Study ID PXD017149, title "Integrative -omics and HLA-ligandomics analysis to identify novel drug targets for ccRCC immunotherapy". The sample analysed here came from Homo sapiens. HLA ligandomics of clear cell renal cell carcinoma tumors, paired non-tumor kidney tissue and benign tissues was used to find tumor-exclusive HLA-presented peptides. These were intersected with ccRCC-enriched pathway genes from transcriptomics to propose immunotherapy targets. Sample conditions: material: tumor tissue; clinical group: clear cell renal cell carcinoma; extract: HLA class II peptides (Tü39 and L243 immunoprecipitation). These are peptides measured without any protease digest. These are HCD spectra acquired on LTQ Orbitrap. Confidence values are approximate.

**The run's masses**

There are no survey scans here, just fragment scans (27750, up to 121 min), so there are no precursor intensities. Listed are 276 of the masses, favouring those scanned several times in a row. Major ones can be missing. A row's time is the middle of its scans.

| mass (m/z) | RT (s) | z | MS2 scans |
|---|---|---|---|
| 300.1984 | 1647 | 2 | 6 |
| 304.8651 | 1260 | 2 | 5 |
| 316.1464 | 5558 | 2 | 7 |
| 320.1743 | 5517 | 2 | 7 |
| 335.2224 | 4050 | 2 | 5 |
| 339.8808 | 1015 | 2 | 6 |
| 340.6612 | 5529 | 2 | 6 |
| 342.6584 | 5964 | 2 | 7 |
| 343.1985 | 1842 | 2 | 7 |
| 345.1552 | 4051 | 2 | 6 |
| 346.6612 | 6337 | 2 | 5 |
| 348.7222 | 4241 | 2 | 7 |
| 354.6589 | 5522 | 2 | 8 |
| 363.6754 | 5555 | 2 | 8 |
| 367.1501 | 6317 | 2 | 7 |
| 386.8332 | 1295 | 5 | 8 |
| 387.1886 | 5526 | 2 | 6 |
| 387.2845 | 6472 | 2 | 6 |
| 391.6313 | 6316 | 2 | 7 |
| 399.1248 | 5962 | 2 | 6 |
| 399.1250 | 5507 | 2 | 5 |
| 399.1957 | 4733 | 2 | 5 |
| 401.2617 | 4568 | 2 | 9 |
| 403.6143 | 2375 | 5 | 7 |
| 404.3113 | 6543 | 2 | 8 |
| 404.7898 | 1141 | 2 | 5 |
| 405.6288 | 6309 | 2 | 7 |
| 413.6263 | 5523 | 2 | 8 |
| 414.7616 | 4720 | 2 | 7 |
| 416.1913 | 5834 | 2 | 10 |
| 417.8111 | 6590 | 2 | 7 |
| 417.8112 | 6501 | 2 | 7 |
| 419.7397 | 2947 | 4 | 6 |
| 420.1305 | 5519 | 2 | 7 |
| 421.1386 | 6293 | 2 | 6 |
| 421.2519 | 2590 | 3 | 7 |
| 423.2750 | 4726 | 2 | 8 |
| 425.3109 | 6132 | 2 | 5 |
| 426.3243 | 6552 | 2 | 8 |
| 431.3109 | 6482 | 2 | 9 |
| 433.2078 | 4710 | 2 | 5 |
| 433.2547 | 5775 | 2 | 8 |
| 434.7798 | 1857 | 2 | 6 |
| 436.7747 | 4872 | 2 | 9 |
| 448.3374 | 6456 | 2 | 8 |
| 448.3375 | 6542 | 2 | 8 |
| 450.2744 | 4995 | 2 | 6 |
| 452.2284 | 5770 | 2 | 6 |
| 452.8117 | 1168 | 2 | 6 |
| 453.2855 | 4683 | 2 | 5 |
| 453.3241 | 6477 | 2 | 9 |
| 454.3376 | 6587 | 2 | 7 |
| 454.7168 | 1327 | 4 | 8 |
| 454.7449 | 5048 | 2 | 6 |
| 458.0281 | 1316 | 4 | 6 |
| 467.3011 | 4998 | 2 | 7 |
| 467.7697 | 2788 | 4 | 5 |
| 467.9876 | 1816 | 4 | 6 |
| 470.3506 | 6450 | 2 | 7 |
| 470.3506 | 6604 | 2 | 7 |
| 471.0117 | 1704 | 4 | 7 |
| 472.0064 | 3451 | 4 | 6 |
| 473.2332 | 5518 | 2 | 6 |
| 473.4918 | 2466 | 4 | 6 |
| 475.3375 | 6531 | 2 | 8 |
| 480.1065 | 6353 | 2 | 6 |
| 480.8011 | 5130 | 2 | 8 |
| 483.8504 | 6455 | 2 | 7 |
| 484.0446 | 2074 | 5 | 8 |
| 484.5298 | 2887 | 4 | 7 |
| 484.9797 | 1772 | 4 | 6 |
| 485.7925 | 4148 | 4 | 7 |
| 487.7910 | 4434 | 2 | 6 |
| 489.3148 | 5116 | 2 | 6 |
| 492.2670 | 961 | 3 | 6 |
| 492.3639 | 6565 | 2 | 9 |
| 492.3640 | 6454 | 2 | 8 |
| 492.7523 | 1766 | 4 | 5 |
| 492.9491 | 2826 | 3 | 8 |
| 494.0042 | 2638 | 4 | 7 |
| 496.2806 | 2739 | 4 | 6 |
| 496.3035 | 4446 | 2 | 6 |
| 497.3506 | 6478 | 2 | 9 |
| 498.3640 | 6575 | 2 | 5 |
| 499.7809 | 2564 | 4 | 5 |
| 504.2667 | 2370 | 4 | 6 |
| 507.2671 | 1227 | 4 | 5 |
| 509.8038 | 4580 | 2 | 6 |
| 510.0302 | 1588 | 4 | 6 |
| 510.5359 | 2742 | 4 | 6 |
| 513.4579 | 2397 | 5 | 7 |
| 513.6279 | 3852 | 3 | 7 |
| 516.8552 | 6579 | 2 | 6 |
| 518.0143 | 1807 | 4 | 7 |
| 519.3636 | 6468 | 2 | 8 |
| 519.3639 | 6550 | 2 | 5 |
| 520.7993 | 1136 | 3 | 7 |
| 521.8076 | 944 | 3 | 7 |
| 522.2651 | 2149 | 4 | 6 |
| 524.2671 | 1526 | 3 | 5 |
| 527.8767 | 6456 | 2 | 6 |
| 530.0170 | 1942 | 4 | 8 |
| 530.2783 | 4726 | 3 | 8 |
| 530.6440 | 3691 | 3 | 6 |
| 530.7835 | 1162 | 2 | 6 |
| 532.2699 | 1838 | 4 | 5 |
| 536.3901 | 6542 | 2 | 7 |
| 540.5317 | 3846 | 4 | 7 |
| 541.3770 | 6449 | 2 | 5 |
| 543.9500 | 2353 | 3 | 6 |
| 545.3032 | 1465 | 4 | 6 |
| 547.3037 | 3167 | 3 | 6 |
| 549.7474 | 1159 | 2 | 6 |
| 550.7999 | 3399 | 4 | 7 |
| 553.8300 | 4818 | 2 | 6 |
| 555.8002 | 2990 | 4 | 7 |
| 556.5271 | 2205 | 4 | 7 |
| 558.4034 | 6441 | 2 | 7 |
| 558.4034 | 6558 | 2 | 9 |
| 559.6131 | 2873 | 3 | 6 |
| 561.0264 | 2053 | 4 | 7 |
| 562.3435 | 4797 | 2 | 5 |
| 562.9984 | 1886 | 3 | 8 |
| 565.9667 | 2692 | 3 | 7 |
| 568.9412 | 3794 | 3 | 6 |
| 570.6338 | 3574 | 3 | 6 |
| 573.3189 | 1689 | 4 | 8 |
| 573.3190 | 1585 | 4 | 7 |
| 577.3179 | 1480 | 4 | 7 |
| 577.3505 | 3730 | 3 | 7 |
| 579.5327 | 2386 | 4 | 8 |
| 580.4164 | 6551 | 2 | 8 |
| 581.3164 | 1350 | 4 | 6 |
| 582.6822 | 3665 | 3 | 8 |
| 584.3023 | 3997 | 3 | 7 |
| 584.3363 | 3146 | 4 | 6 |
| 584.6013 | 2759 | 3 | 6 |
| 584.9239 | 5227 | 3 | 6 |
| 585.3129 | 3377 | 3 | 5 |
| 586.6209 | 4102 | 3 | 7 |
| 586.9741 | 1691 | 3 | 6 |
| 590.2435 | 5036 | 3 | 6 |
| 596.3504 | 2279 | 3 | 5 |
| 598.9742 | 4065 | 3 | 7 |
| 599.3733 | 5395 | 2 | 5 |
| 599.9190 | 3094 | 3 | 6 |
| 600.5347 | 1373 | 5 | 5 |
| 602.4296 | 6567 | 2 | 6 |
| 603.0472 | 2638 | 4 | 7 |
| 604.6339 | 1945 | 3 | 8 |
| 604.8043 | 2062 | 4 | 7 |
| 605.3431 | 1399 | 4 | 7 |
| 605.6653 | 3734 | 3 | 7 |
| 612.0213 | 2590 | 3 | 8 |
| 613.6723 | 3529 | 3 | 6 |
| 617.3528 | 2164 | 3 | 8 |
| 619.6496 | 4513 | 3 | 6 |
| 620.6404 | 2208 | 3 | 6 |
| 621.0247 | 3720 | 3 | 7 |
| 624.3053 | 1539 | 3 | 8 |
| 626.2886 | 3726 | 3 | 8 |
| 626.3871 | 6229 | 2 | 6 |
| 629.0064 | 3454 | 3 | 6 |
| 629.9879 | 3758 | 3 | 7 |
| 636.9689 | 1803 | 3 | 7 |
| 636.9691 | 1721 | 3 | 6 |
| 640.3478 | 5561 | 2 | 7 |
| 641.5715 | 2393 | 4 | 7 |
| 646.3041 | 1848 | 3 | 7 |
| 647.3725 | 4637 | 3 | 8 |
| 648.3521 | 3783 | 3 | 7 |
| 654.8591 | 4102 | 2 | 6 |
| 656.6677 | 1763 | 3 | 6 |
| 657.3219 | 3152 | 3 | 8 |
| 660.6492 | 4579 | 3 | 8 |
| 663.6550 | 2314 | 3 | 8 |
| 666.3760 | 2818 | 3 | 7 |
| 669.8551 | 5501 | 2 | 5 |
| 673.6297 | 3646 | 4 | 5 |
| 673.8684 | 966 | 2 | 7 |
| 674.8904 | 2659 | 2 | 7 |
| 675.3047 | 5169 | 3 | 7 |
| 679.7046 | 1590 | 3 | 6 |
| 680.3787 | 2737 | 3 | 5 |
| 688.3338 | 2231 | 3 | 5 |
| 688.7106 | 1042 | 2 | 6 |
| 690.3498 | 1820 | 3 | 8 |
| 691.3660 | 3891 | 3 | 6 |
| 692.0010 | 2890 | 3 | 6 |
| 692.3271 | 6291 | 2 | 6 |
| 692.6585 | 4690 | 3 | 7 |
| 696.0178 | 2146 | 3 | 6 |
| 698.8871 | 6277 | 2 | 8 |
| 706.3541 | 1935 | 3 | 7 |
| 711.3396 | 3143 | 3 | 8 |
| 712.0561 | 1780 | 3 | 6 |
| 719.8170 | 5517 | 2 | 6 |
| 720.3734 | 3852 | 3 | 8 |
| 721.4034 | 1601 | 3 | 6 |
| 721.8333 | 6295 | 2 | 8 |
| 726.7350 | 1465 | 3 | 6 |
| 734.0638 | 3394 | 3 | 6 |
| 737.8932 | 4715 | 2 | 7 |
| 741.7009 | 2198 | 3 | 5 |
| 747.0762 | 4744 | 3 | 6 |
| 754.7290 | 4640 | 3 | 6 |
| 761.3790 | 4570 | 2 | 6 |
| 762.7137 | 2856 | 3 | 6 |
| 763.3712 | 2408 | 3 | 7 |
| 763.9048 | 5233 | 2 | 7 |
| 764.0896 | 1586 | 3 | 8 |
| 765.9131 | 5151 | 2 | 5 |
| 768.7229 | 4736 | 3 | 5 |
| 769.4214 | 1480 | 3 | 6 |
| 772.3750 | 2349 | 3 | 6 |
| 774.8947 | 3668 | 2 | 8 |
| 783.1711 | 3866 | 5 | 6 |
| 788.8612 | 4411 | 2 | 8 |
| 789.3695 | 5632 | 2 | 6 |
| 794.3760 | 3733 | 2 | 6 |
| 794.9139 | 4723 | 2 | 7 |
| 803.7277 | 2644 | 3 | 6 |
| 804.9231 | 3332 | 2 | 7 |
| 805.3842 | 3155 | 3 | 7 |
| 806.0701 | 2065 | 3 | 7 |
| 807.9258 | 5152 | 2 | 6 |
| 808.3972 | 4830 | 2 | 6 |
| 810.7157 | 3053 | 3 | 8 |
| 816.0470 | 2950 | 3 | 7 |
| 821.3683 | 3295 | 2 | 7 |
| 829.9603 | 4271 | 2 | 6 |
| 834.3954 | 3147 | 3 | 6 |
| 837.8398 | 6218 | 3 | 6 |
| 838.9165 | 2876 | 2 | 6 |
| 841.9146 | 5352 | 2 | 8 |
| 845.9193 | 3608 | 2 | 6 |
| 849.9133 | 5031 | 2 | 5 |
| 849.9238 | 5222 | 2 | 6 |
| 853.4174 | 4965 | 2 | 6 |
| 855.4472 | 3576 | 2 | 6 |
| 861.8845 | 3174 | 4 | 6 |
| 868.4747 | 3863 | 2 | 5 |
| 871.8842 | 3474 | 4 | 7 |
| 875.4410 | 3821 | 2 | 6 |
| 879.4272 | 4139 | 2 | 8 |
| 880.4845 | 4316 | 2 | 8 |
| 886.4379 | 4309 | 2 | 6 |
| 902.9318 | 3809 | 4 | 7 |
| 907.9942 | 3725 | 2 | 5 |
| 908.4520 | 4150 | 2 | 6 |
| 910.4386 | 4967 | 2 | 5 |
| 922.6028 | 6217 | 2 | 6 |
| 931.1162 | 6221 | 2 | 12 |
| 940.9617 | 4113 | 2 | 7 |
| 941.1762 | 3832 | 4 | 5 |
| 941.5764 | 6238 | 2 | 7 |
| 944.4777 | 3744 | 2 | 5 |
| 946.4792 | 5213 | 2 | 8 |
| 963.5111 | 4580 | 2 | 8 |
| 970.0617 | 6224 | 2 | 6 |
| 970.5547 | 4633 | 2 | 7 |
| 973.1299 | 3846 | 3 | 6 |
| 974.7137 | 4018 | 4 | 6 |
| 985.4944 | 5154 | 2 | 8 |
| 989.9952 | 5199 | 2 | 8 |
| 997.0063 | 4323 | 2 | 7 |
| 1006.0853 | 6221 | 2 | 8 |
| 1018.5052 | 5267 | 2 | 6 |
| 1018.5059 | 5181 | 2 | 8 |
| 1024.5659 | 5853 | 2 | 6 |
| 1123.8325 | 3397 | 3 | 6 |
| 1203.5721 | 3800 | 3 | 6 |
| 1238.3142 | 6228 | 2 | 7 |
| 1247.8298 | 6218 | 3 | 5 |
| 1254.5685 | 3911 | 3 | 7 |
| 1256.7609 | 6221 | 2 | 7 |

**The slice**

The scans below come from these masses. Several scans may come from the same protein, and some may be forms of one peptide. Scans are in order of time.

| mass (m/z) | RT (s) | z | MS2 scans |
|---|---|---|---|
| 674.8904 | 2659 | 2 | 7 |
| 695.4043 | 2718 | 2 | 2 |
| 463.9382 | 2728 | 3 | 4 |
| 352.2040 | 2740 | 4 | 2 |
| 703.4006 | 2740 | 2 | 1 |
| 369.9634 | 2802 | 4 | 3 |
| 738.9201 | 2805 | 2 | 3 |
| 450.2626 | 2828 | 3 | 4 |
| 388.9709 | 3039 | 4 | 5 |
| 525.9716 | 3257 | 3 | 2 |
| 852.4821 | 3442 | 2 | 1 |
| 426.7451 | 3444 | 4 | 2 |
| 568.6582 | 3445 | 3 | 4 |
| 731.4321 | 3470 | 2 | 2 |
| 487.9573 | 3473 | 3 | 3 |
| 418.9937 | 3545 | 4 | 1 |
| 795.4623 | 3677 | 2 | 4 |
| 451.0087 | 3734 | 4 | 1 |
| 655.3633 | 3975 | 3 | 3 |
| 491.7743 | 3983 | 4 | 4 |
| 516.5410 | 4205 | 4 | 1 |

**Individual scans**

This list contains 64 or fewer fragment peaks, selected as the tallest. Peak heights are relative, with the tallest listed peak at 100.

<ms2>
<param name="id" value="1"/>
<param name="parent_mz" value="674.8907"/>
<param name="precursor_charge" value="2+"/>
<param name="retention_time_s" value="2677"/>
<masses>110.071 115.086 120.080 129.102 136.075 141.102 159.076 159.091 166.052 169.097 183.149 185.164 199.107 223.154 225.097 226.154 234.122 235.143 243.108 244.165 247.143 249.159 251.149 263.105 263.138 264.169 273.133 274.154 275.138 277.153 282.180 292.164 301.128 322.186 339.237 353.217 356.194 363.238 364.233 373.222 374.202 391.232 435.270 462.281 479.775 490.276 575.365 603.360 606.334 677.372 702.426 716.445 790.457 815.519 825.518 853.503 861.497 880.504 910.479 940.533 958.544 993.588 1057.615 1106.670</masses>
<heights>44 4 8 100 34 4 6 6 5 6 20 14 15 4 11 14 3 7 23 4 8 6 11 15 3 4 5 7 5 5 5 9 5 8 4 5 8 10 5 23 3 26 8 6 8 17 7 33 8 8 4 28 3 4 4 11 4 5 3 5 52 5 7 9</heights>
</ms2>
Sequences that fit:
1. KYVPAIAHLIHS	99%
Assignments: 110.071 immonium H; 136.075 immonium Y; 141.102 int. PA-CO; 169.097 int. PA; 223.154 int. HL-CO; 225.097 y2-H2O; 235.143 int. YV-CO; 243.108 y2; 251.149 int. HL; 263.138 int. YV; 264.169 a2; 274.154 b2-H2O; 275.138 b2-NH3; 282.180 int. PAI; 292.164 b2; 322.186 int. IAH; 353.217 int. PAIA; 356.194 y3; 363.238 a3; 364.233 int. HLI; 373.222 b3-H2O; 374.202 b3-NH3; 391.232 b3; 435.270 int. IAHL; 479.775 y9++; 490.276 int. PAIAH; 603.360 int. PAIAHL; 606.334 y5; 677.372 y6; 790.457 y7; 861.497 y8; 880.504 b8; 940.533 y9-H2O; 958.544 y9; 993.588 b9; 1057.615 y10; 1106.670 b10

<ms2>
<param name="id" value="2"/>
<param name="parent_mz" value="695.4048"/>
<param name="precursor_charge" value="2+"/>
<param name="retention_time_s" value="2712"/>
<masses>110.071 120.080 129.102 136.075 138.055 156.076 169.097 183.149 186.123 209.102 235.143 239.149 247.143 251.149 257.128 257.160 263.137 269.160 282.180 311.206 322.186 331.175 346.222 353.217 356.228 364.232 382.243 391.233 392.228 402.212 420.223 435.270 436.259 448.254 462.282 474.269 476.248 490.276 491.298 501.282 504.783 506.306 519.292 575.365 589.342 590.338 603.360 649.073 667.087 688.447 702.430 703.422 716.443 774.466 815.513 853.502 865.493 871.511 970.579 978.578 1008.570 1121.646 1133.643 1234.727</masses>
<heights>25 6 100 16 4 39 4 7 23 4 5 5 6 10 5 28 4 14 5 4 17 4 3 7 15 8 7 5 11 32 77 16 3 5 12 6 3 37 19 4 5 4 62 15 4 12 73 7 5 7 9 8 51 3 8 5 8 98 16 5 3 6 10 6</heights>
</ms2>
Sequences that fit:
1. AGKYVPAIAHLIH	99%
Assignments: 110.071 immonium H; 136.075 immonium Y; 156.076 y1; 169.097 int. PA; 186.123 int. GK; 209.102 int. AH; 235.143 int. YV-CO; 239.149 b3-H2O; 251.149 y2-H2O; 257.160 b3; 263.137 int. YV; 269.160 y2; 282.180 int. PAI; 322.186 int. IAH; 353.217 int. PAIA; 364.232 y3-H2O; 382.243 y3; 391.233 int. KYV; 392.228 a4; 402.212 b4-H2O; 420.223 b4; 435.270 int. IAHL; 436.259 b9++; 448.254 int. GKYV; 490.276 int. PAIAH; 491.298 a5; 501.282 b5-H2O; 504.783 b10++; 519.292 b5; 590.338 y5; 603.360 int. PAIAHL; 703.422 y6; 774.466 y7; 970.579 y9; 1008.570 b10; 1121.646 b11; 1133.643 y10; 1234.727 b12

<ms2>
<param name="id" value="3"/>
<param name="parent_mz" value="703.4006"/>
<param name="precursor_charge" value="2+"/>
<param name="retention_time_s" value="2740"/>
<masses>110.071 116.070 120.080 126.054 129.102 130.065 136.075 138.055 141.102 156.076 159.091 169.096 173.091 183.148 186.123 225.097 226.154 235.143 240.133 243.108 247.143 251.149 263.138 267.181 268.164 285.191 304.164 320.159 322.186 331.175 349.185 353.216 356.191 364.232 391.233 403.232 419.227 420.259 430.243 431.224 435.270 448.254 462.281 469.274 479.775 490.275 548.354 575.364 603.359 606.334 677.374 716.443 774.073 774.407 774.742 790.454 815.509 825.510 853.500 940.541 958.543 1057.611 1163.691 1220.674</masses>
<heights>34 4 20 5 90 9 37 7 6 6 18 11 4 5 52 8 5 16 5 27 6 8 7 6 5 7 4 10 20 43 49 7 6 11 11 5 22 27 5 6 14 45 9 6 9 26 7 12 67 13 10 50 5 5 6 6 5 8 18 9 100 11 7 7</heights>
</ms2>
Compared with scan 1, this peptide measures about 57.02 Da heavier. The peaks in common include that scan's y2, y3, y5, y6, y7, y9, y9++ and y10. Shifted by that mass: scan 1's b2 to 349.185 (b3 here), b3 to 448.254 (b4 here), b10 to 1163.691 (b11 here).
Sequences that fit:
1. GKYVPAIAHLIHS	99%
Assignments: 110.071 immonium H; 136.075 immonium Y; 169.096 b2-NH3; 186.123 b2; 225.097 y2-H2O; 235.143 int. YV-CO; 243.108 y2; 251.149 int. HL; 263.138 int. YV; 268.164 int. VPA; 322.186 int. IAH; 331.175 b3-H2O; 349.185 b3; 353.216 int. PAIA; 356.191 y3; 364.232 int. HLI; 391.233 int. KYV; 420.259 a4; 430.243 b4-H2O; 431.224 b4-NH3; 435.270 int. IAHL; 448.254 b4; 469.274 y4; 479.775 y9++; 490.275 int. PAIAH; 603.359 int. PAIAHL; 606.334 y5; 677.374 y6; 790.454 y7; 940.541 y9-H2O; 958.543 y9; 1057.611 y10; 1163.691 b11; 1220.674 y11

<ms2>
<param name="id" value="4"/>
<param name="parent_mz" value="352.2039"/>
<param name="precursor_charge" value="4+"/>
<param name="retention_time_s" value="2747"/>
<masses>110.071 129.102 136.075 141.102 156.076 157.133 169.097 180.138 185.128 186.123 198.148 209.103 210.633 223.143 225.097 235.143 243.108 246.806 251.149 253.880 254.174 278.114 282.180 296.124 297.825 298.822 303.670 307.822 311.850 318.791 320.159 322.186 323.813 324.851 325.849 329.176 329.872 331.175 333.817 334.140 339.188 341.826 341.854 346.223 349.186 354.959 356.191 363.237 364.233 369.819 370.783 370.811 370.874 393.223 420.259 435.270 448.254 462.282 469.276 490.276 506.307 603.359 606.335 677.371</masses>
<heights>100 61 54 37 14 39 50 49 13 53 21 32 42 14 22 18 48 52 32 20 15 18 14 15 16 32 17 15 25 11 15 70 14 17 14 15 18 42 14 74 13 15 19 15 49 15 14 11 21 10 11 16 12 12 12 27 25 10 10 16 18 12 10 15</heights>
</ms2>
Same neutral mass as scan 3, in a different charge state and at about the same time. Shared peaks include scan 3's b2, b3, b4, y2, y3, y4, y5 and y6.
Sequences that fit:
1. GKYVPAIAHLIHS	99%
Assignments: 110.071 immonium H; 136.075 immonium Y; 169.097 b2-NH3; 186.123 b2; 225.097 y2-H2O; 235.143 y4++; 243.108 y2; 282.180 int. PAI; 303.670 y5++; 322.186 int. IAH; 331.175 b3-H2O; 339.188 y6++; 349.186 b3; 356.191 y3; 364.233 int. HLI; 393.223 int. AIAH; 420.259 a4; 435.270 int. IAHL; 448.254 b4; 469.276 y4; 490.276 int. PAIAH; 603.359 int. PAIAHL; 606.335 y5; 677.371 y6

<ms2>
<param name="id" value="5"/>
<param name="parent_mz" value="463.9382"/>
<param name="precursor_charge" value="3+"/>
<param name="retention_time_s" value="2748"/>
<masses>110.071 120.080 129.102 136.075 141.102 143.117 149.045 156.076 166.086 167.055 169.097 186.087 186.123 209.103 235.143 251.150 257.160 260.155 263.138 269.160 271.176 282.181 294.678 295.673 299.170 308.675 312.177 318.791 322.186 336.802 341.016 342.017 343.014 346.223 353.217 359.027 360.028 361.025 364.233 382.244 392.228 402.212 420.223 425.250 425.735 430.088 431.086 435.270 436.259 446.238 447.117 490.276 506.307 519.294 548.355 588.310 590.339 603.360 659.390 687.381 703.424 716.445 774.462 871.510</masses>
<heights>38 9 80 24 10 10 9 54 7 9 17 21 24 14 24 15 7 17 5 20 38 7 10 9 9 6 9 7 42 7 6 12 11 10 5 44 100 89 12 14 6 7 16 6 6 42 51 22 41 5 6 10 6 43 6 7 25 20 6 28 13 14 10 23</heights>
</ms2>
Same neutral mass as scan 2, in a different charge state. Shared peaks include scan 2's b5, b9++, y1, y2, y3, y5, y6 and y7.
Sequences that fit:
1. AGKYVPAIAHLIH	99%
Assignments: 110.071 immonium H; 120.080 b3-H2O++; 136.075 immonium Y; 156.076 y1; 251.150 y2-H2O; 257.160 b3; 269.160 y2; 282.181 int. PAI; 295.673 y5++; 308.675 b6++; 322.186 int. IAH; 353.217 int. PAIA; 364.233 y3-H2O; 382.244 y3; 392.228 a4; 402.212 b4-H2O; 420.223 b4; 435.270 int. IAHL; 436.259 b9++; 490.276 int. PAIAH; 519.294 b5; 590.339 y5; 603.360 int. PAIAHL; 659.390 a7; 687.381 b7; 703.424 y6; 774.462 y7

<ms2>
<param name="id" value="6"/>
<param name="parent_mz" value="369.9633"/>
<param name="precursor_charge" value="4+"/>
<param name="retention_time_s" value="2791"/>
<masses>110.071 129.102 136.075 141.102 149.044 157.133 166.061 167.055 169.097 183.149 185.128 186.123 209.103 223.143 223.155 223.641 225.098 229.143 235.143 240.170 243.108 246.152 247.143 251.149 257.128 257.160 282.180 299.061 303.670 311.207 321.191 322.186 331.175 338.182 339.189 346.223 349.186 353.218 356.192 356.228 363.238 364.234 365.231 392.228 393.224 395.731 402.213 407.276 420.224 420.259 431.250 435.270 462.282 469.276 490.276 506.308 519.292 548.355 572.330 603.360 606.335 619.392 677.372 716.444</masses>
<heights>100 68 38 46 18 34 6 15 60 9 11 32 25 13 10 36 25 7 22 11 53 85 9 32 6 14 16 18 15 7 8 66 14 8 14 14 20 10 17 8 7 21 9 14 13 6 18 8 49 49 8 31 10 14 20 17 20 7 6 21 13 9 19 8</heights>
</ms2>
Relative to scan 3, this peptide measures about 71.04 Da heavier. Shared peaks include that scan's y2, y3, y4, y5 and y6. Moved by the same mass: scan 3's b2 to 257.160 (b3 here), b3 to 420.224 (b4 here), b4 to 519.292 (b5 here).
Sequences that fit:
1. AGKYVPAIAHLIHS	99%
Assignments: 110.071 immonium H; 136.075 immonium Y; 225.098 y2-H2O; 235.143 y4++; 243.108 y2; 257.160 b3; 282.180 int. PAI; 303.670 y5++; 322.186 int. IAH; 338.182 y3-H2O; 339.189 y6++; 349.186 int. GKY; 353.218 int. PAIA; 356.192 y3; 364.234 int. HLI; 392.228 a4; 393.224 int. AIAH; 395.731 y7++; 402.213 b4-H2O; 420.224 b4; 431.250 y8++; 435.270 int. IAHL; 469.276 y4; 490.276 int. PAIAH; 519.292 b5; 603.360 int. PAIAHL; 606.335 y5; 677.372 y6

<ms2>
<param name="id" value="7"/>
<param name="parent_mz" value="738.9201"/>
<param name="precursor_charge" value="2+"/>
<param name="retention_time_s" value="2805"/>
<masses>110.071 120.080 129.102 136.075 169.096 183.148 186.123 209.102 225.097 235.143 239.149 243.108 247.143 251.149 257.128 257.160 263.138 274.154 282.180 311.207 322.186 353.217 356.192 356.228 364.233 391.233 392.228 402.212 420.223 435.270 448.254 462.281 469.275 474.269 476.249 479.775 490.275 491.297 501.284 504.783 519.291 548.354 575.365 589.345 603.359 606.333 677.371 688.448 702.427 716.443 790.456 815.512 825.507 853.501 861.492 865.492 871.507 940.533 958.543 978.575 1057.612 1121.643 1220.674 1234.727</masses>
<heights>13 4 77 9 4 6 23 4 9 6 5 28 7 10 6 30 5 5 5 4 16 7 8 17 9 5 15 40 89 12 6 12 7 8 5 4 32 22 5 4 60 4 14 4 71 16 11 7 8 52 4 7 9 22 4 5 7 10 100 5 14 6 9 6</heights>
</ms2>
Same neutral mass as scan 6, in a different charge state and at about the same time. Recurring here: scan 6's b3, b4, b5, y2, y3, y4, y5 and y6.
Sequences that fit:
1. AGKYVPAIAHLIHS	99%
Assignments: 110.071 immonium H; 136.075 immonium Y; 169.096 int. PA; 186.123 int. GK; 209.102 int. AH; 225.097 y2-H2O; 235.143 int. YV-CO; 239.149 b3-H2O; 243.108 y2; 251.149 int. HL; 257.160 b3; 263.138 int. YV; 282.180 int. PAI; 322.186 int. IAH; 353.217 int. PAIA; 356.192 y3; 364.233 int. HLI; 391.233 int. KYV; 392.228 a4; 402.212 b4-H2O; 420.223 b4; 435.270 int. IAHL; 448.254 int. GKYV; 469.275 y4; 479.775 y9++; 490.275 int. PAIAH; 491.297 a5; 501.284 b5-H2O; 504.783 b10++; 519.291 b5; 603.359 int. PAIAHL; 606.333 y5; 677.371 y6; 790.456 y7; 861.492 y8; 871.507 b9; 940.533 y9-H2O; 958.543 y9; 1057.612 y10; 1121.643 b11; 1220.674 y11; 1234.727 b12

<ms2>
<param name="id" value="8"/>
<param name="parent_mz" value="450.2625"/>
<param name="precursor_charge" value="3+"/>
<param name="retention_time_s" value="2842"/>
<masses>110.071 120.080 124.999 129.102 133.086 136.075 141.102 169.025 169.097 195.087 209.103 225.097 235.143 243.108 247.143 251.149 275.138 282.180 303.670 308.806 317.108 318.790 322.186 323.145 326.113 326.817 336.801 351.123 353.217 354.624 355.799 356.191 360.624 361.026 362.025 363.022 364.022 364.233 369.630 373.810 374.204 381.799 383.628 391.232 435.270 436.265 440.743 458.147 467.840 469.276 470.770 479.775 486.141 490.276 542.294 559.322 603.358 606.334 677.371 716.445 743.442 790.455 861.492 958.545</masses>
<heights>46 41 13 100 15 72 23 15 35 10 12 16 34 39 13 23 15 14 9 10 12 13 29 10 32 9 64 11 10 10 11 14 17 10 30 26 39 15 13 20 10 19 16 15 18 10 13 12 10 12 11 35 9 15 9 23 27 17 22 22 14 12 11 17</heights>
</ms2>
Same neutral mass as scan 1, in a different charge state, but 3 min later. Recurring here: that scan's y2, y3, y5, y6, y7, y8, y9 and y9++.
Sequences that fit:
1. KYVPAIAHLIHS	99%
Assignments: 110.071 immonium H; 136.075 immonium Y; 225.097 y2-H2O; 235.143 y4++; 243.108 y2; 275.138 b2-NH3; 282.180 int. PAI; 303.670 y5++; 322.186 int. IAH; 353.217 int. PAIA; 356.191 y3; 364.233 int. HLI; 374.204 b3-NH3; 391.232 b3; 435.270 int. IAHL; 469.276 y4; 470.770 y9-H2O++; 479.775 y9++; 490.276 int. PAIAH; 542.294 b5-NH3; 559.322 b5; 603.358 int. PAIAHL; 606.334 y5; 677.371 y6; 743.442 b7; 790.455 y7; 861.492 y8; 958.545 y9

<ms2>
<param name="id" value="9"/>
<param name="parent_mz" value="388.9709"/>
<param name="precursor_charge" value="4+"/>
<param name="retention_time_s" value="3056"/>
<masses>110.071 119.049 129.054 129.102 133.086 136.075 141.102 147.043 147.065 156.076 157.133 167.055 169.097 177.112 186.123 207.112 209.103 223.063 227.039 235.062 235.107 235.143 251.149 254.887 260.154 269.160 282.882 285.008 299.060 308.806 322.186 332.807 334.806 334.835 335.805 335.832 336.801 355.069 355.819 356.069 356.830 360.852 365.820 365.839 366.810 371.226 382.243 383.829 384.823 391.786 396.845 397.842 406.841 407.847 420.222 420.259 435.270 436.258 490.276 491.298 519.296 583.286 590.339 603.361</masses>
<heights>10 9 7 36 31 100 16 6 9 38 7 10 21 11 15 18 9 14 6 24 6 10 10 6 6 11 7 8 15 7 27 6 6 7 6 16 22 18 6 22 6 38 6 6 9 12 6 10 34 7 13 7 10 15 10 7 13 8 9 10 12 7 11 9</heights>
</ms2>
Relative to scan 2, this peptide measures about 163.06 Da heavier. The peaks in common include scan 2's y1, y2, y3 and y5. Moved by the same mass: that scan's b3 to 420.222 (b4 here), b4 to 583.286 (b5 here).
Sequences that fit:
1. YAGKYVPAIAHLIH	99%
Assignments: 110.071 immonium H; 136.075 immonium Y; 156.076 y1; 207.112 a2; 235.107 b2; 235.143 y6+++; 251.149 y2-H2O; 260.154 y4++; 269.160 y2; 322.186 int. IAH; 382.243 y3; 420.222 b4; 435.270 int. IAHL; 436.258 y8++; 490.276 int. PAIAH; 519.296 y4; 583.286 b5; 590.339 y5; 603.361 int. PAIAHL

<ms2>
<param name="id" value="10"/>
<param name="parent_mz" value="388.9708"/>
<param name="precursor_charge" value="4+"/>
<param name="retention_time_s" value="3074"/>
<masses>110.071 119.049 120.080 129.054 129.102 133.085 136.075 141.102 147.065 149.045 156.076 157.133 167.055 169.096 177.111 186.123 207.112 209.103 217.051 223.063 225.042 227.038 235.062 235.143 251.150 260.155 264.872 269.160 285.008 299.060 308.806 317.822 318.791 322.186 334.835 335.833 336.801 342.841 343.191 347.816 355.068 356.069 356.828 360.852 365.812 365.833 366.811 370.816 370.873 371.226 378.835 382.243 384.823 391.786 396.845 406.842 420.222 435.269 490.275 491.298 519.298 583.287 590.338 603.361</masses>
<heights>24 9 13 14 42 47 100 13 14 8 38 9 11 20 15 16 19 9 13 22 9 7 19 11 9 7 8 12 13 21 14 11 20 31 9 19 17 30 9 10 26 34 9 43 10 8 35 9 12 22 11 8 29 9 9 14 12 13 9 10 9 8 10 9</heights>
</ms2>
Same precursor as scan 9 and at about the same time. The peaks in common include scan 9's b5, y1, y2, y3, y4, y4++, y5 and y6+++.
Sequences that fit:
1. YAGKYVPAIAHLIH	99%
Assignments: 110.071 immonium H; 136.075 immonium Y; 156.076 y1; 207.112 a2; 235.143 y6+++; 251.150 y2-H2O; 260.155 y4++; 269.160 y2; 322.186 int. IAH; 382.243 y3; 420.222 b4; 435.269 int. IAHL; 490.275 int. PAIAH; 519.298 y4; 583.287 b5; 590.338 y5; 603.361 int. PAIAHL

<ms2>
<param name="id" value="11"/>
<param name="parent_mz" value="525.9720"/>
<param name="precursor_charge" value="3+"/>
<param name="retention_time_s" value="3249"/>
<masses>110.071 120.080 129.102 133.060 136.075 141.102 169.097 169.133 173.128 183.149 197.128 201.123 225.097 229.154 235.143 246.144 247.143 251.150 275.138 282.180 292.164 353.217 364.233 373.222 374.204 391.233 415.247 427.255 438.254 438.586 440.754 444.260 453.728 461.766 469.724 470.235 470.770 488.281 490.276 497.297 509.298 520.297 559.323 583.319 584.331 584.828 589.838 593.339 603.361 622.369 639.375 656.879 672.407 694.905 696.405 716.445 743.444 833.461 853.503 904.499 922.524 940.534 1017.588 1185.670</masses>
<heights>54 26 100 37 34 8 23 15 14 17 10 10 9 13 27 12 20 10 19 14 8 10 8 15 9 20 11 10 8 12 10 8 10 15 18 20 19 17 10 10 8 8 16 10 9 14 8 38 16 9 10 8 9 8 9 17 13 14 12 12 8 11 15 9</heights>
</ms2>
Compared with scan 1, this peptide measures about 227.13 Da heavier. Recurring here: that scan's b2 and b3. Shifted by that mass: that scan's y2 to 470.235 (y4 here), y3 to 583.319 (y5 here), y5 to 833.461 (y7 here), y6 to 904.499 (y8 here), y7 to 1017.588 (y9 here).
Sequences that fit:
1. KYVPAIAHLIHSLN	99%
Assignments: 110.071 immonium H; 133.060 y1; 136.075 immonium Y; 141.102 int. PA-CO; 169.097 int. PA; 169.133 int. VP-CO; 173.128 int. SL-CO; 197.128 int. VP; 201.123 int. SL; 225.097 int. HS; 246.144 y2; 251.150 int. HL; 275.138 b2-NH3; 282.180 int. PAI; 292.164 b2; 353.217 int. PAIA; 364.233 int. HLI; 373.222 b3-H2O; 374.204 b3-NH3; 391.233 b3; 440.754 b8++; 470.235 y4; 488.281 b4; 490.276 int. PAIAH; 497.297 b9++; 509.298 y9++; 520.297 prec-NH3+++; 559.323 b5; 583.319 y5; 584.331 y11-H2O++; 584.828 y11-NH3++; 593.339 y11++; 603.361 int. PAIAHL; 622.369 b11++; 656.879 b12-H2O++; 672.407 b6; 696.405 y6; 743.444 b7; 833.461 y7; 904.499 y8; 1017.588 y9; 1185.670 y11

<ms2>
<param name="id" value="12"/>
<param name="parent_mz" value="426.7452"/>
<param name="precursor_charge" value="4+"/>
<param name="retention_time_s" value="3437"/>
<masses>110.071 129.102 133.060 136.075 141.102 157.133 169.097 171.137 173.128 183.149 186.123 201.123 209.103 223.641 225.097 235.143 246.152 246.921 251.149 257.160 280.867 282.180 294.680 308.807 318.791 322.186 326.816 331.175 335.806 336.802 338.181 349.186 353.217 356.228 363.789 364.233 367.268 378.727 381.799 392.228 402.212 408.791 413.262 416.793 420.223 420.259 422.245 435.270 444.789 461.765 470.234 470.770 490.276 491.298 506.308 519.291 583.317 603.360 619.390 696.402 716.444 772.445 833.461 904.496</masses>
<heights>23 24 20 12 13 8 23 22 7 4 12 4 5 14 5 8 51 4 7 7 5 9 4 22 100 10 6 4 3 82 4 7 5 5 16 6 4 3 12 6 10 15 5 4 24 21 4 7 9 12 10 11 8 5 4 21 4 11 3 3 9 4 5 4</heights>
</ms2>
Compared with scan 11, the neutral mass is about 128.06 Da heavier. Shared peaks include scan 11's y1, y4, y5, y6, y7 and y8. Shifted by that mass: that scan's b2 to 420.223 (b4 here), b3 to 519.291 (b5 here).
Sequences that fit:
1. AGKYVPAIAHLIHSLN	99%
Assignments: 110.071 immonium H; 133.060 y1; 136.075 immonium Y; 257.160 b3; 282.180 int. PAI; 322.186 int. IAH; 338.181 int. IHS; 349.186 int. GKY; 353.217 int. PAIA; 364.233 int. HLI; 392.228 a4; 402.212 b4-H2O; 420.223 b4; 422.245 prec-H2O++++; 435.270 int. IAHL; 470.234 y4; 490.276 int. PAIAH; 491.298 a5; 519.291 b5; 583.317 y5; 603.360 int. PAIAHL; 696.402 y6; 833.461 y7; 904.496 y8

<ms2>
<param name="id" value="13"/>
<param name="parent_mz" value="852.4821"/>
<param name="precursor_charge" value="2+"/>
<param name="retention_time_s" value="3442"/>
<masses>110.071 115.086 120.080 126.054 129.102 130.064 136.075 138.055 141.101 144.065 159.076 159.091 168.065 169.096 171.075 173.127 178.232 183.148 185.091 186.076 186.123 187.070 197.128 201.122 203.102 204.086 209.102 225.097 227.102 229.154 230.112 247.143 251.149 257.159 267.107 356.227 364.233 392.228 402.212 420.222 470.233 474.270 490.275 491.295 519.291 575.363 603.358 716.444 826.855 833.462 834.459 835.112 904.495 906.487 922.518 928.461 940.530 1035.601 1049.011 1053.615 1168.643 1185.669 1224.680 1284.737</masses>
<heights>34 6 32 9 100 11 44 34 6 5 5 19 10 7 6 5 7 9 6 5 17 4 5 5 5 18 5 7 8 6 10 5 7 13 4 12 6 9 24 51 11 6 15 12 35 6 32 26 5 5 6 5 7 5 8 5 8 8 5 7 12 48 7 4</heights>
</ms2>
Same neutral mass as scan 12, at another charge and at about the same time. The peaks in common include scan 12's b3, b4, b5, y4, y7 and y8.
Sequences that fit:
1. AGKYVPAIAHLIHSLN	90%
Assignments: 110.071 immonium H; 136.075 immonium Y; 257.159 b3; 364.233 int. HLI; 392.228 a4; 402.212 b4-H2O; 420.222 b4; 470.233 y4; 490.275 int. PAIAH; 491.295 a5; 519.291 b5; 603.358 int. PAIAHL; 833.462 y7; 904.495 y8; 1168.643 y11-NH3; 1185.669 y11; 1284.737 y12

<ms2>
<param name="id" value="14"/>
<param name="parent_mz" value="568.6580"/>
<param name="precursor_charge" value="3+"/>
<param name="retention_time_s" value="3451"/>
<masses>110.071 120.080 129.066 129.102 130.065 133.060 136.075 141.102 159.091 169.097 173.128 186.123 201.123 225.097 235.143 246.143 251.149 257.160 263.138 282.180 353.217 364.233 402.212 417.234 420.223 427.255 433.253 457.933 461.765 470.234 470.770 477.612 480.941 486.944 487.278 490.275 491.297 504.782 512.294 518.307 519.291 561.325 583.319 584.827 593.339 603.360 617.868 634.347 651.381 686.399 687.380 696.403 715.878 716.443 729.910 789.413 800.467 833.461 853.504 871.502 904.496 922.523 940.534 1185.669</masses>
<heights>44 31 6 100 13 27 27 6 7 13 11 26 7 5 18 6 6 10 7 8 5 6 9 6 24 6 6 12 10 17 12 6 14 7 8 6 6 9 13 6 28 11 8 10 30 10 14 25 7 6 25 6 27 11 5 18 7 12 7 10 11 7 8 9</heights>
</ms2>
The same neutral mass as scan 12, in a different charge state and at about the same time. Shared peaks include scan 12's b4, b5, y1, y4, y5, y6, y7 and y8.
Sequences that fit:
1. AGKYVPAIAHLIHSLN	99%
Assignments: 110.071 immonium H; 120.080 b3-H2O++; 129.066 b2; 133.060 y1; 136.075 immonium Y; 141.102 int. PA-CO; 169.097 int. PA; 173.128 int. SL-CO; 186.123 int. GK; 201.123 int. SL; 225.097 int. HS; 235.143 int. YV-CO; 246.143 y2; 251.149 int. HL; 257.160 b3; 263.138 int. YV; 282.180 int. PAI; 353.217 int. PAIA; 364.233 int. HLI; 402.212 b4-H2O; 417.234 y7++; 420.223 b4; 470.234 y4; 490.275 int. PAIAH; 491.297 a5; 504.782 b10++; 519.291 b5; 561.325 b11++; 583.319 y5; 584.827 y11-NH3++; 593.339 y11++; 603.360 int. PAIAHL; 617.868 b12++; 686.399 b13++; 687.380 b7; 696.403 y6; 729.910 b14++; 800.467 b8; 833.461 y7; 871.502 b9; 904.496 y8; 1185.669 y11

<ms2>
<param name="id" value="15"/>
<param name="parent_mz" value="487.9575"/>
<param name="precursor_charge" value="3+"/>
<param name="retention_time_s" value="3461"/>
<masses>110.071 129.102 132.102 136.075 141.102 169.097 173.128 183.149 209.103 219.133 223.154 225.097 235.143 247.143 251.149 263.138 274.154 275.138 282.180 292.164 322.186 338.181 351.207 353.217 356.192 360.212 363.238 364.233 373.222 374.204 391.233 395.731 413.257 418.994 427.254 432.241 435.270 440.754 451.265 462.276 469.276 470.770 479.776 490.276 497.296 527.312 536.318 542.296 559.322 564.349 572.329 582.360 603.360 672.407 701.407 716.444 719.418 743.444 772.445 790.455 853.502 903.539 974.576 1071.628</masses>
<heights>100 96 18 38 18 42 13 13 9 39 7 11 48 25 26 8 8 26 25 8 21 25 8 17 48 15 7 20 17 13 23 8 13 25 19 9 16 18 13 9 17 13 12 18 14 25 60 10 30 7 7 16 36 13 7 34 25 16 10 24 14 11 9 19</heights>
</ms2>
Against scan 1, this peptide measures about 113.08 Da heavier. Recurring here: scan 1's b2 and b3. Moved by the same mass: that scan's y2 to 356.192 (y3 here), y3 to 469.276 (y4 here), y5 to 719.418 (y6 here), y6 to 790.455 (y7 here), y7 to 903.539 (y8 here).
Sequences that fit:
1. KYVPAIAHLIHSL	99%
Assignments: 110.071 immonium H; 132.102 y1; 136.075 immonium Y; 141.102 int. PA-CO; 169.097 int. PA; 209.103 int. AH; 219.133 y2; 223.154 int. HL-CO; 225.097 int. HS; 235.143 y4++; 251.149 int. HL; 263.138 int. YV; 274.154 b2-H2O; 275.138 b2-NH3; 282.180 int. PAI; 292.164 b2; 322.186 int. IAH; 338.181 y3-H2O; 351.207 y6-H2O++; 353.217 int. PAIA; 356.192 y3; 360.212 y6++; 363.238 a3; 364.233 int. HLI; 373.222 b3-H2O; 374.204 b3-NH3; 391.233 b3; 395.731 y7++; 432.241 b8-NH3++; 435.270 int. IAHL; 440.754 b8++; 451.265 y4-H2O; 469.276 y4; 490.276 int. PAIAH; 497.296 b9++; 527.312 y10-H2O++; 536.318 y10++; 542.296 b5-NH3; 559.322 b5; 564.349 y5-H2O; 582.360 y5; 603.360 int. PAIAHL; 672.407 b6; 701.407 y6-H2O; 719.418 y6; 743.444 b7; 772.445 y7-H2O; 790.455 y7; 903.539 y8; 974.576 y9; 1071.628 y10

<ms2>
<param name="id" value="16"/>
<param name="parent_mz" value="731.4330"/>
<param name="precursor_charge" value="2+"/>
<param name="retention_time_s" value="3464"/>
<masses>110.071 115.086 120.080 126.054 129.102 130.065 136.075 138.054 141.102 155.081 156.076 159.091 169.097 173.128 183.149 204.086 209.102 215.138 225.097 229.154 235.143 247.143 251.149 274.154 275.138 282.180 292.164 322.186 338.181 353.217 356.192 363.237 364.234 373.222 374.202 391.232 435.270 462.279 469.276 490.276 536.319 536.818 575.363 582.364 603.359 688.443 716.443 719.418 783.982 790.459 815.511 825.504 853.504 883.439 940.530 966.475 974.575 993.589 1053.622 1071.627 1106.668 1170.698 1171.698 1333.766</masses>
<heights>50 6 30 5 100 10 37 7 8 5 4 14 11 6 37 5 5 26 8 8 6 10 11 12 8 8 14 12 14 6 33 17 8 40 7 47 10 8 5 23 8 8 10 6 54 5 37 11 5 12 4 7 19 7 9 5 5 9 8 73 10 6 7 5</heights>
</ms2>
Same neutral mass as scan 15, in a different charge state and at about the same time. The peaks in common include that scan's y3, y4, y5, y6, y7, y9, y10 and y10++.
Sequences that fit:
1. KYVPAIAHLIHSL	99%
Assignments: 110.071 immonium H; 136.075 immonium Y; 141.102 int. PA-CO; 169.097 int. PA; 209.102 int. AH; 225.097 int. HS; 251.149 int. HL; 274.154 b2-H2O; 275.138 b2-NH3; 282.180 int. PAI; 292.164 b2; 322.186 int. IAH; 338.181 y3-H2O; 353.217 int. PAIA; 356.192 y3; 363.237 a3; 364.234 int. HLI; 373.222 b3-H2O; 374.202 b3-NH3; 391.232 b3; 435.270 int. IAHL; 469.276 y4; 490.276 int. PAIAH; 536.319 y10++; 536.818 y10++ isotope; 582.364 y5; 603.359 int. PAIAHL; 719.418 y6; 790.459 y7; 974.575 y9; 993.589 b9; 1053.622 y10-H2O; 1071.627 y10; 1106.668 b10; 1170.698 y11; 1171.698 y11 isotope; 1333.766 y12

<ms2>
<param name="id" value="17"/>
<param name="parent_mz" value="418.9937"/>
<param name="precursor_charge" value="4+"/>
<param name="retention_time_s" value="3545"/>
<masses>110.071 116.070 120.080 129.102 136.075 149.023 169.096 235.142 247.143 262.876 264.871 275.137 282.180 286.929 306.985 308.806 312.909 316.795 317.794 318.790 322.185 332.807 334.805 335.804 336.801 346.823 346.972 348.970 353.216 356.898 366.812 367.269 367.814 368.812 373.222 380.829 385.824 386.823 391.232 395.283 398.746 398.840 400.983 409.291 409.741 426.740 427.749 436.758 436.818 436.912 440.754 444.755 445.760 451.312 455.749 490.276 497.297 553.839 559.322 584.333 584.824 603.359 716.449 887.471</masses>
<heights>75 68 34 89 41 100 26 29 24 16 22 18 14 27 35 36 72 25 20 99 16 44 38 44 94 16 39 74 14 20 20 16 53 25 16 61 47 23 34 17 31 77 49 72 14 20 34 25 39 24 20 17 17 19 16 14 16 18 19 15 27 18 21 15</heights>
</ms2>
Against scan 11, this peptide measures about 97.05 Da heavier. The peaks in common include that scan's b3, b5, b8++ and b9++.
Sequences that fit:
1. KYVPAIAHLIHSLNP	90%
Assignments: 110.071 immonium H; 116.070 y1; 136.075 immonium Y; 275.137 b2-NH3; 373.222 b3-H2O; 391.232 b3; 440.754 b8++; 497.297 b9++; 553.839 b10++; 559.322 b5; 584.333 y11-H2O++; 584.824 y11-NH3++

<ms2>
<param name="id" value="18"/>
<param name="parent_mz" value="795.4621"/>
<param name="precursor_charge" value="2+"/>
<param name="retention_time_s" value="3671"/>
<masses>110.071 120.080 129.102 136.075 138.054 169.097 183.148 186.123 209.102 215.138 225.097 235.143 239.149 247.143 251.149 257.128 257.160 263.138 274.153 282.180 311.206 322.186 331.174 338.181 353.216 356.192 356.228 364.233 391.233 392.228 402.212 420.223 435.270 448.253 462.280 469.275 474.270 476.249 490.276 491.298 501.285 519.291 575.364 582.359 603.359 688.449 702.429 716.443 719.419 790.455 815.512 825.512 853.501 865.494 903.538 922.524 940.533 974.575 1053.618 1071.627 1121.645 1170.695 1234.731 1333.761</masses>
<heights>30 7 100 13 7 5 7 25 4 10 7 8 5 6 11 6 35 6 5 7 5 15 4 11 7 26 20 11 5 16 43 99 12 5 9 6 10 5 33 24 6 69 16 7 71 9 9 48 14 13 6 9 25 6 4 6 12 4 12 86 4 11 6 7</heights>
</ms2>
Compared with scan 7, this peptide measures about 113.08 Da heavier. The peaks in common include that scan's b3, b4, b5, b11 and b12. Moved by the same mass: that scan's y2 to 356.192 (y3 here), y3 to 469.275 (y4 here), y4 to 582.359 (y5 here), y5 to 719.419 (y6 here), y6 to 790.455 (y7 here).
Sequences that fit:
1. AGKYVPAIAHLIHSL	99%
Assignments: 110.071 immonium H; 136.075 immonium Y; 169.097 int. PA; 186.123 int. GK; 209.102 int. AH; 225.097 int. HS; 235.143 int. YV-CO; 239.149 b3-H2O; 251.149 int. HL; 257.160 b3; 263.138 int. YV; 282.180 int. PAI; 322.186 int. IAH; 338.181 y3-H2O; 353.216 int. PAIA; 356.192 y3; 364.233 int. HLI; 391.233 int. KYV; 392.228 a4; 402.212 b4-H2O; 420.223 b4; 435.270 int. IAHL; 448.253 int. GKYV; 469.275 y4; 490.276 int. PAIAH; 491.298 a5; 501.285 b5-H2O; 519.291 b5; 582.359 y5; 603.359 int. PAIAHL; 719.419 y6; 790.455 y7; 903.538 y8; 974.575 y9; 1053.618 y10-H2O; 1071.627 y10; 1121.645 b11; 1170.695 y11; 1234.731 b12; 1333.761 y12

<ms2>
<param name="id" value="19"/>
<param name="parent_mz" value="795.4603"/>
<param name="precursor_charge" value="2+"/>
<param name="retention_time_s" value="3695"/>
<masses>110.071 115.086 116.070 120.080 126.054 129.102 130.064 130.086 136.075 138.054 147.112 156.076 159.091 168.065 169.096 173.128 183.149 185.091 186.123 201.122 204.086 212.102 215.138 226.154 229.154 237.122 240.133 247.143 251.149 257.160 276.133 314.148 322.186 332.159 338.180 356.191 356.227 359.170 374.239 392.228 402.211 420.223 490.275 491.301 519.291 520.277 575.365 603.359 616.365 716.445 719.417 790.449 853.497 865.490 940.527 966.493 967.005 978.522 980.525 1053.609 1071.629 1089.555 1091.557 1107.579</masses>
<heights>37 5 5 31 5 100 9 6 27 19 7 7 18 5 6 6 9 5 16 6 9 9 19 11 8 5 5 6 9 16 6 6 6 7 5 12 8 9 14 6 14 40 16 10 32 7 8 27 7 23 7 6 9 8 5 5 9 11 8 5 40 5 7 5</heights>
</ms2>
The same precursor as scan 18 and at about the same time. Shared peaks include that scan's b3, b4, b5, y3, y6, y7 and y10.
Sequences that fit:
1. AGKYVPAIAHLIHSL	90%
Assignments: 110.071 immonium H; 136.075 immonium Y; 201.122 y2-H2O; 240.133 b3-NH3; 257.160 b3; 322.186 int. IAH; 338.180 y3-H2O; 356.191 y3; 392.228 a4; 402.211 b4-H2O; 420.223 b4; 490.275 int. PAIAH; 519.291 b5; 603.359 int. PAIAHL; 719.417 y6; 790.449 y7; 853.497 b9-H2O; 1053.609 y10-H2O; 1071.629 y10

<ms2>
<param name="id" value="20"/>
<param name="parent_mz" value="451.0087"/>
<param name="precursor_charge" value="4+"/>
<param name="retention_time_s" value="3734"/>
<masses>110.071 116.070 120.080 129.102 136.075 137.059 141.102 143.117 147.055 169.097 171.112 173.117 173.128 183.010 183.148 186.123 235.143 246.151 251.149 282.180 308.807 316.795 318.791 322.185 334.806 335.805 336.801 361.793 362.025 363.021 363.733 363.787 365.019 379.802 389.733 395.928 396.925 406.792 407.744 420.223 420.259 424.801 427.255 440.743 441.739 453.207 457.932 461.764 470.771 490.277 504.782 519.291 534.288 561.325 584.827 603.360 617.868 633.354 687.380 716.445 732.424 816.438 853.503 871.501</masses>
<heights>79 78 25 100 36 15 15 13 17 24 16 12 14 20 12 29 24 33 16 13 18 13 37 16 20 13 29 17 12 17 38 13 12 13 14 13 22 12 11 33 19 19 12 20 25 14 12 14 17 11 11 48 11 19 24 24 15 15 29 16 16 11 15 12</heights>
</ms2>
Against scan 14, the neutral mass is about 97.05 Da heavier. Recurring here: that scan's b4, b5, b7, b9, b10++, b11++ and b12++.
Sequences that fit:
1. AGKYVPAIAHLIHSLNP	99%
Assignments: 110.071 immonium H; 116.070 y1; 120.080 b3-H2O++; 136.075 immonium Y; 282.180 int. PAI; 322.185 int. IAH; 420.223 b4; 457.932 b13+++; 490.277 int. PAIAH; 504.782 b10++; 519.291 b5; 561.325 b11++; 584.827 y11-NH3++; 603.360 int. PAIAHL; 617.868 b12++; 633.354 y12-NH3++; 687.380 b7; 871.501 b9

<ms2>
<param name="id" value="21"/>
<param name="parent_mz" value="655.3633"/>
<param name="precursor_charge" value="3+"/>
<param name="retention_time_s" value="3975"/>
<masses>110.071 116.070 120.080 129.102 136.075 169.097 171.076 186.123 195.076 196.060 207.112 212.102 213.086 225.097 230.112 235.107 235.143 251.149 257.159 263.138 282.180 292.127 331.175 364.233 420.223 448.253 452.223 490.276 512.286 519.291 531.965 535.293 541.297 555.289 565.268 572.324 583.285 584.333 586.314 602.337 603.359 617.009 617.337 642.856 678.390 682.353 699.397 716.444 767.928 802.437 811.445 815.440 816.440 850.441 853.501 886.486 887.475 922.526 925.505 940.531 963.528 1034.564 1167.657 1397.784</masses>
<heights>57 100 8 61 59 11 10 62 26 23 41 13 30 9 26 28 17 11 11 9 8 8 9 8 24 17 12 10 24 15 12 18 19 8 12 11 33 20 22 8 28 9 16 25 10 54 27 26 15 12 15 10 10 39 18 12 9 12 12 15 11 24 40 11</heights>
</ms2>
Compared with scan 20, the neutral mass is about 163.06 Da heavier. Recurring here: scan 20's y1. Shifted by that mass, divided by the ion's charge: scan 20's b4 to 583.285 (b5 here), b5 to 682.353 (b6 here), b7 to 850.441 (b8 here), b9 to 1034.564 (b10 here), b10++ to 586.314 (b11++ here).
Sequences that fit:
1. YAGKYVPAIAHLIHSLNP	99%
Assignments: 110.071 immonium H; 116.070 y1; 136.075 immonium Y; 169.097 int. PA; 186.123 int. GK; 207.112 a2; 212.102 y2-H2O; 213.086 y2-NH3; 225.097 int. HS; 230.112 y2; 235.107 b2; 235.143 int. YV-CO; 251.149 int. HL; 257.159 int. AGK; 263.138 int. YV; 282.180 int. PAI; 292.127 b3; 364.233 int. HLI; 420.223 b4; 448.253 int. GKYV; 452.223 int. HSLN; 490.276 int. PAIAH; 555.289 a5; 583.285 b5; 584.333 y11-H2O++; 586.314 b11++; 603.359 int. PAIAHL; 642.856 b12++; 682.353 b6; 699.397 b13++; 767.928 b14++; 802.437 b15-H2O++; 811.445 b15++; 850.441 b8; 963.528 b9; 1034.564 b10; 1167.657 y11-H2O; 1397.784 b13

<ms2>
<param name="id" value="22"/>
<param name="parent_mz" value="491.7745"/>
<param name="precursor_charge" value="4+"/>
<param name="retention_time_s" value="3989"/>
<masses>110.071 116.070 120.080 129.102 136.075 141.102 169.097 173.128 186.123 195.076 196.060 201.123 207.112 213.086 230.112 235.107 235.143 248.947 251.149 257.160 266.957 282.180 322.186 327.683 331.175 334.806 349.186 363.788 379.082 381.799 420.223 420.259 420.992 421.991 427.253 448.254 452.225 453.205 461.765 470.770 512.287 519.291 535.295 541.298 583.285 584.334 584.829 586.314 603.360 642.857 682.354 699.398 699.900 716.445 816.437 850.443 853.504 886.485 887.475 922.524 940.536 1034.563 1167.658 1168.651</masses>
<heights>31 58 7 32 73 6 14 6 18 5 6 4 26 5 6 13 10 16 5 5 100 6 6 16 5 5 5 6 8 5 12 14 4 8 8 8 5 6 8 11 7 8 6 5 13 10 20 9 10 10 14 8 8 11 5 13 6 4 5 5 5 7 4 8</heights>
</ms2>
Same neutral mass as scan 21, in a different charge state and at about the same time. Recurring here: scan 21's b6, b8, b10, b11++, b12++, b13++, y1 and y2.
Sequences that fit:
1. YAGKYVPAIAHLIHSLNP	99%
Assignments: 110.071 immonium H; 116.070 y1; 136.075 immonium Y; 141.102 int. PA-CO; 169.097 int. PA; 173.128 int. SL-CO; 186.123 int. GK; 201.123 int. SL; 207.112 a2; 213.086 y2-NH3; 230.112 y2; 235.107 b2; 251.149 int. HL; 257.160 int. AGK; 282.180 int. PAI; 322.186 int. IAH; 349.186 int. GKY; 420.223 b4; 448.254 int. GKYV; 452.225 int. HSLN; 512.287 b14+++; 541.298 b15+++; 583.285 b5; 584.334 y11-H2O++; 584.829 y11-NH3++; 586.314 b11++; 603.360 int. PAIAHL; 642.857 b12++; 682.354 b6; 699.398 b13++; 699.900 b13++ isotope; 850.443 b8; 1034.563 b10; 1167.658 y11-H2O; 1168.651 y11-NH3

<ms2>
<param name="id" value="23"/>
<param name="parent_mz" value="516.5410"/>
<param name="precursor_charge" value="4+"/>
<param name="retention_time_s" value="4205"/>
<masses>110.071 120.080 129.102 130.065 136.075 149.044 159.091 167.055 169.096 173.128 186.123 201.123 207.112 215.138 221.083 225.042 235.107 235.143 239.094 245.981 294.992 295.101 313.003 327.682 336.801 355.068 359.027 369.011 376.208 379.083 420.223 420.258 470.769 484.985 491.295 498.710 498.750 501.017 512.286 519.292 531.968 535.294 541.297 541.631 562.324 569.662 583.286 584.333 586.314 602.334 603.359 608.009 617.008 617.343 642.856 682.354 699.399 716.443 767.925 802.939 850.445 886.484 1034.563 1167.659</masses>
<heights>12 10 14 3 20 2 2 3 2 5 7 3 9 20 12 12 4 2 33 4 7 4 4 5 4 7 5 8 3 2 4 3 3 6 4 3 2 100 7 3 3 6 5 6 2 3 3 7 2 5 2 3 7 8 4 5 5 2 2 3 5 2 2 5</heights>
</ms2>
Against scan 22, the neutral mass is about 99.07 Da heavier. The peaks in common include scan 22's b6, b8, b10, b11++, b12++, b13++, b14+++ and b15+++. Moved by the same mass: scan 22's y1 to 215.138 (y2 here).
Sequences that fit:
1. YAGKYVPAIAHLIHSLNPV	99%
Assignments: 110.071 immonium H; 136.075 immonium Y; 207.112 a2; 215.138 y2; 235.107 b2; 420.223 b4; 512.286 b14+++; 541.297 b15+++; 541.631 b15+++ isotope; 583.286 b5; 586.314 b11++; 603.359 int. PAIAHL; 617.008 b17+++; 617.343 b17+++ isotope; 642.856 b12++; 682.354 b6; 699.399 b13++; 767.925 b14++; 850.445 b8; 1034.563 b10

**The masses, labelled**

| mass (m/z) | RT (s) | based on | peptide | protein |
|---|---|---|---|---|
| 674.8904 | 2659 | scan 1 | KYVPAIAHLIHS | CPVL |
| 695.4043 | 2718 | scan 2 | AGKYVPAIAHLIH | CPVL |
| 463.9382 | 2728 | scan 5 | AGKYVPAIAHLIH | CPVL |
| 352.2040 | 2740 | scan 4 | GKYVPAIAHLIHS | CPVL |
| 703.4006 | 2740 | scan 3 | GKYVPAIAHLIHS | CPVL |
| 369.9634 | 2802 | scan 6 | AGKYVPAIAHLIHS | CPVL |
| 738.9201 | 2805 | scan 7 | AGKYVPAIAHLIHS | CPVL |
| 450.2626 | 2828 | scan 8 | KYVPAIAHLIHS | CPVL |
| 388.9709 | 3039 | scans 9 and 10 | YAGKYVPAIAHLIH | CPVL |
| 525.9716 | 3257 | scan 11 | KYVPAIAHLIHSLN | CPVL |
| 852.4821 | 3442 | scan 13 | AGKYVPAIAHLIHSLN | CPVL |
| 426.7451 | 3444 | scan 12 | AGKYVPAIAHLIHSLN | CPVL |
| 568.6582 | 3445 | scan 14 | AGKYVPAIAHLIHSLN | CPVL |
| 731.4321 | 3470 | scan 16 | KYVPAIAHLIHSL | CPVL |
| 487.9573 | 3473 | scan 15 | KYVPAIAHLIHSL | CPVL |
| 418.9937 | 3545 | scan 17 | KYVPAIAHLIHSLNP | CPVL |
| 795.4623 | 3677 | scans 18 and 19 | AGKYVPAIAHLIHSL | CPVL |
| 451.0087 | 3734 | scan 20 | AGKYVPAIAHLIHSLNP | CPVL |
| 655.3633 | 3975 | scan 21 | YAGKYVPAIAHLIHSLNP | CPVL |
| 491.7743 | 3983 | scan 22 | YAGKYVPAIAHLIHSLNP | CPVL |
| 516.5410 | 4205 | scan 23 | YAGKYVPAIAHLIHSLNPV | CPVL |

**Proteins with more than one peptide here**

- Scans 1, 2, 3, 4, 5, 6, 7, 8, 9, 10, 11, 12, 13, 14, 15, 16, 17, 18, 19, 20, 21, 22 and 23: 13 peptides of Probable serine carboxypeptidase CPVL (CPVL, Q9H3G5). These scans cover residues 205-223 of its 476 residues.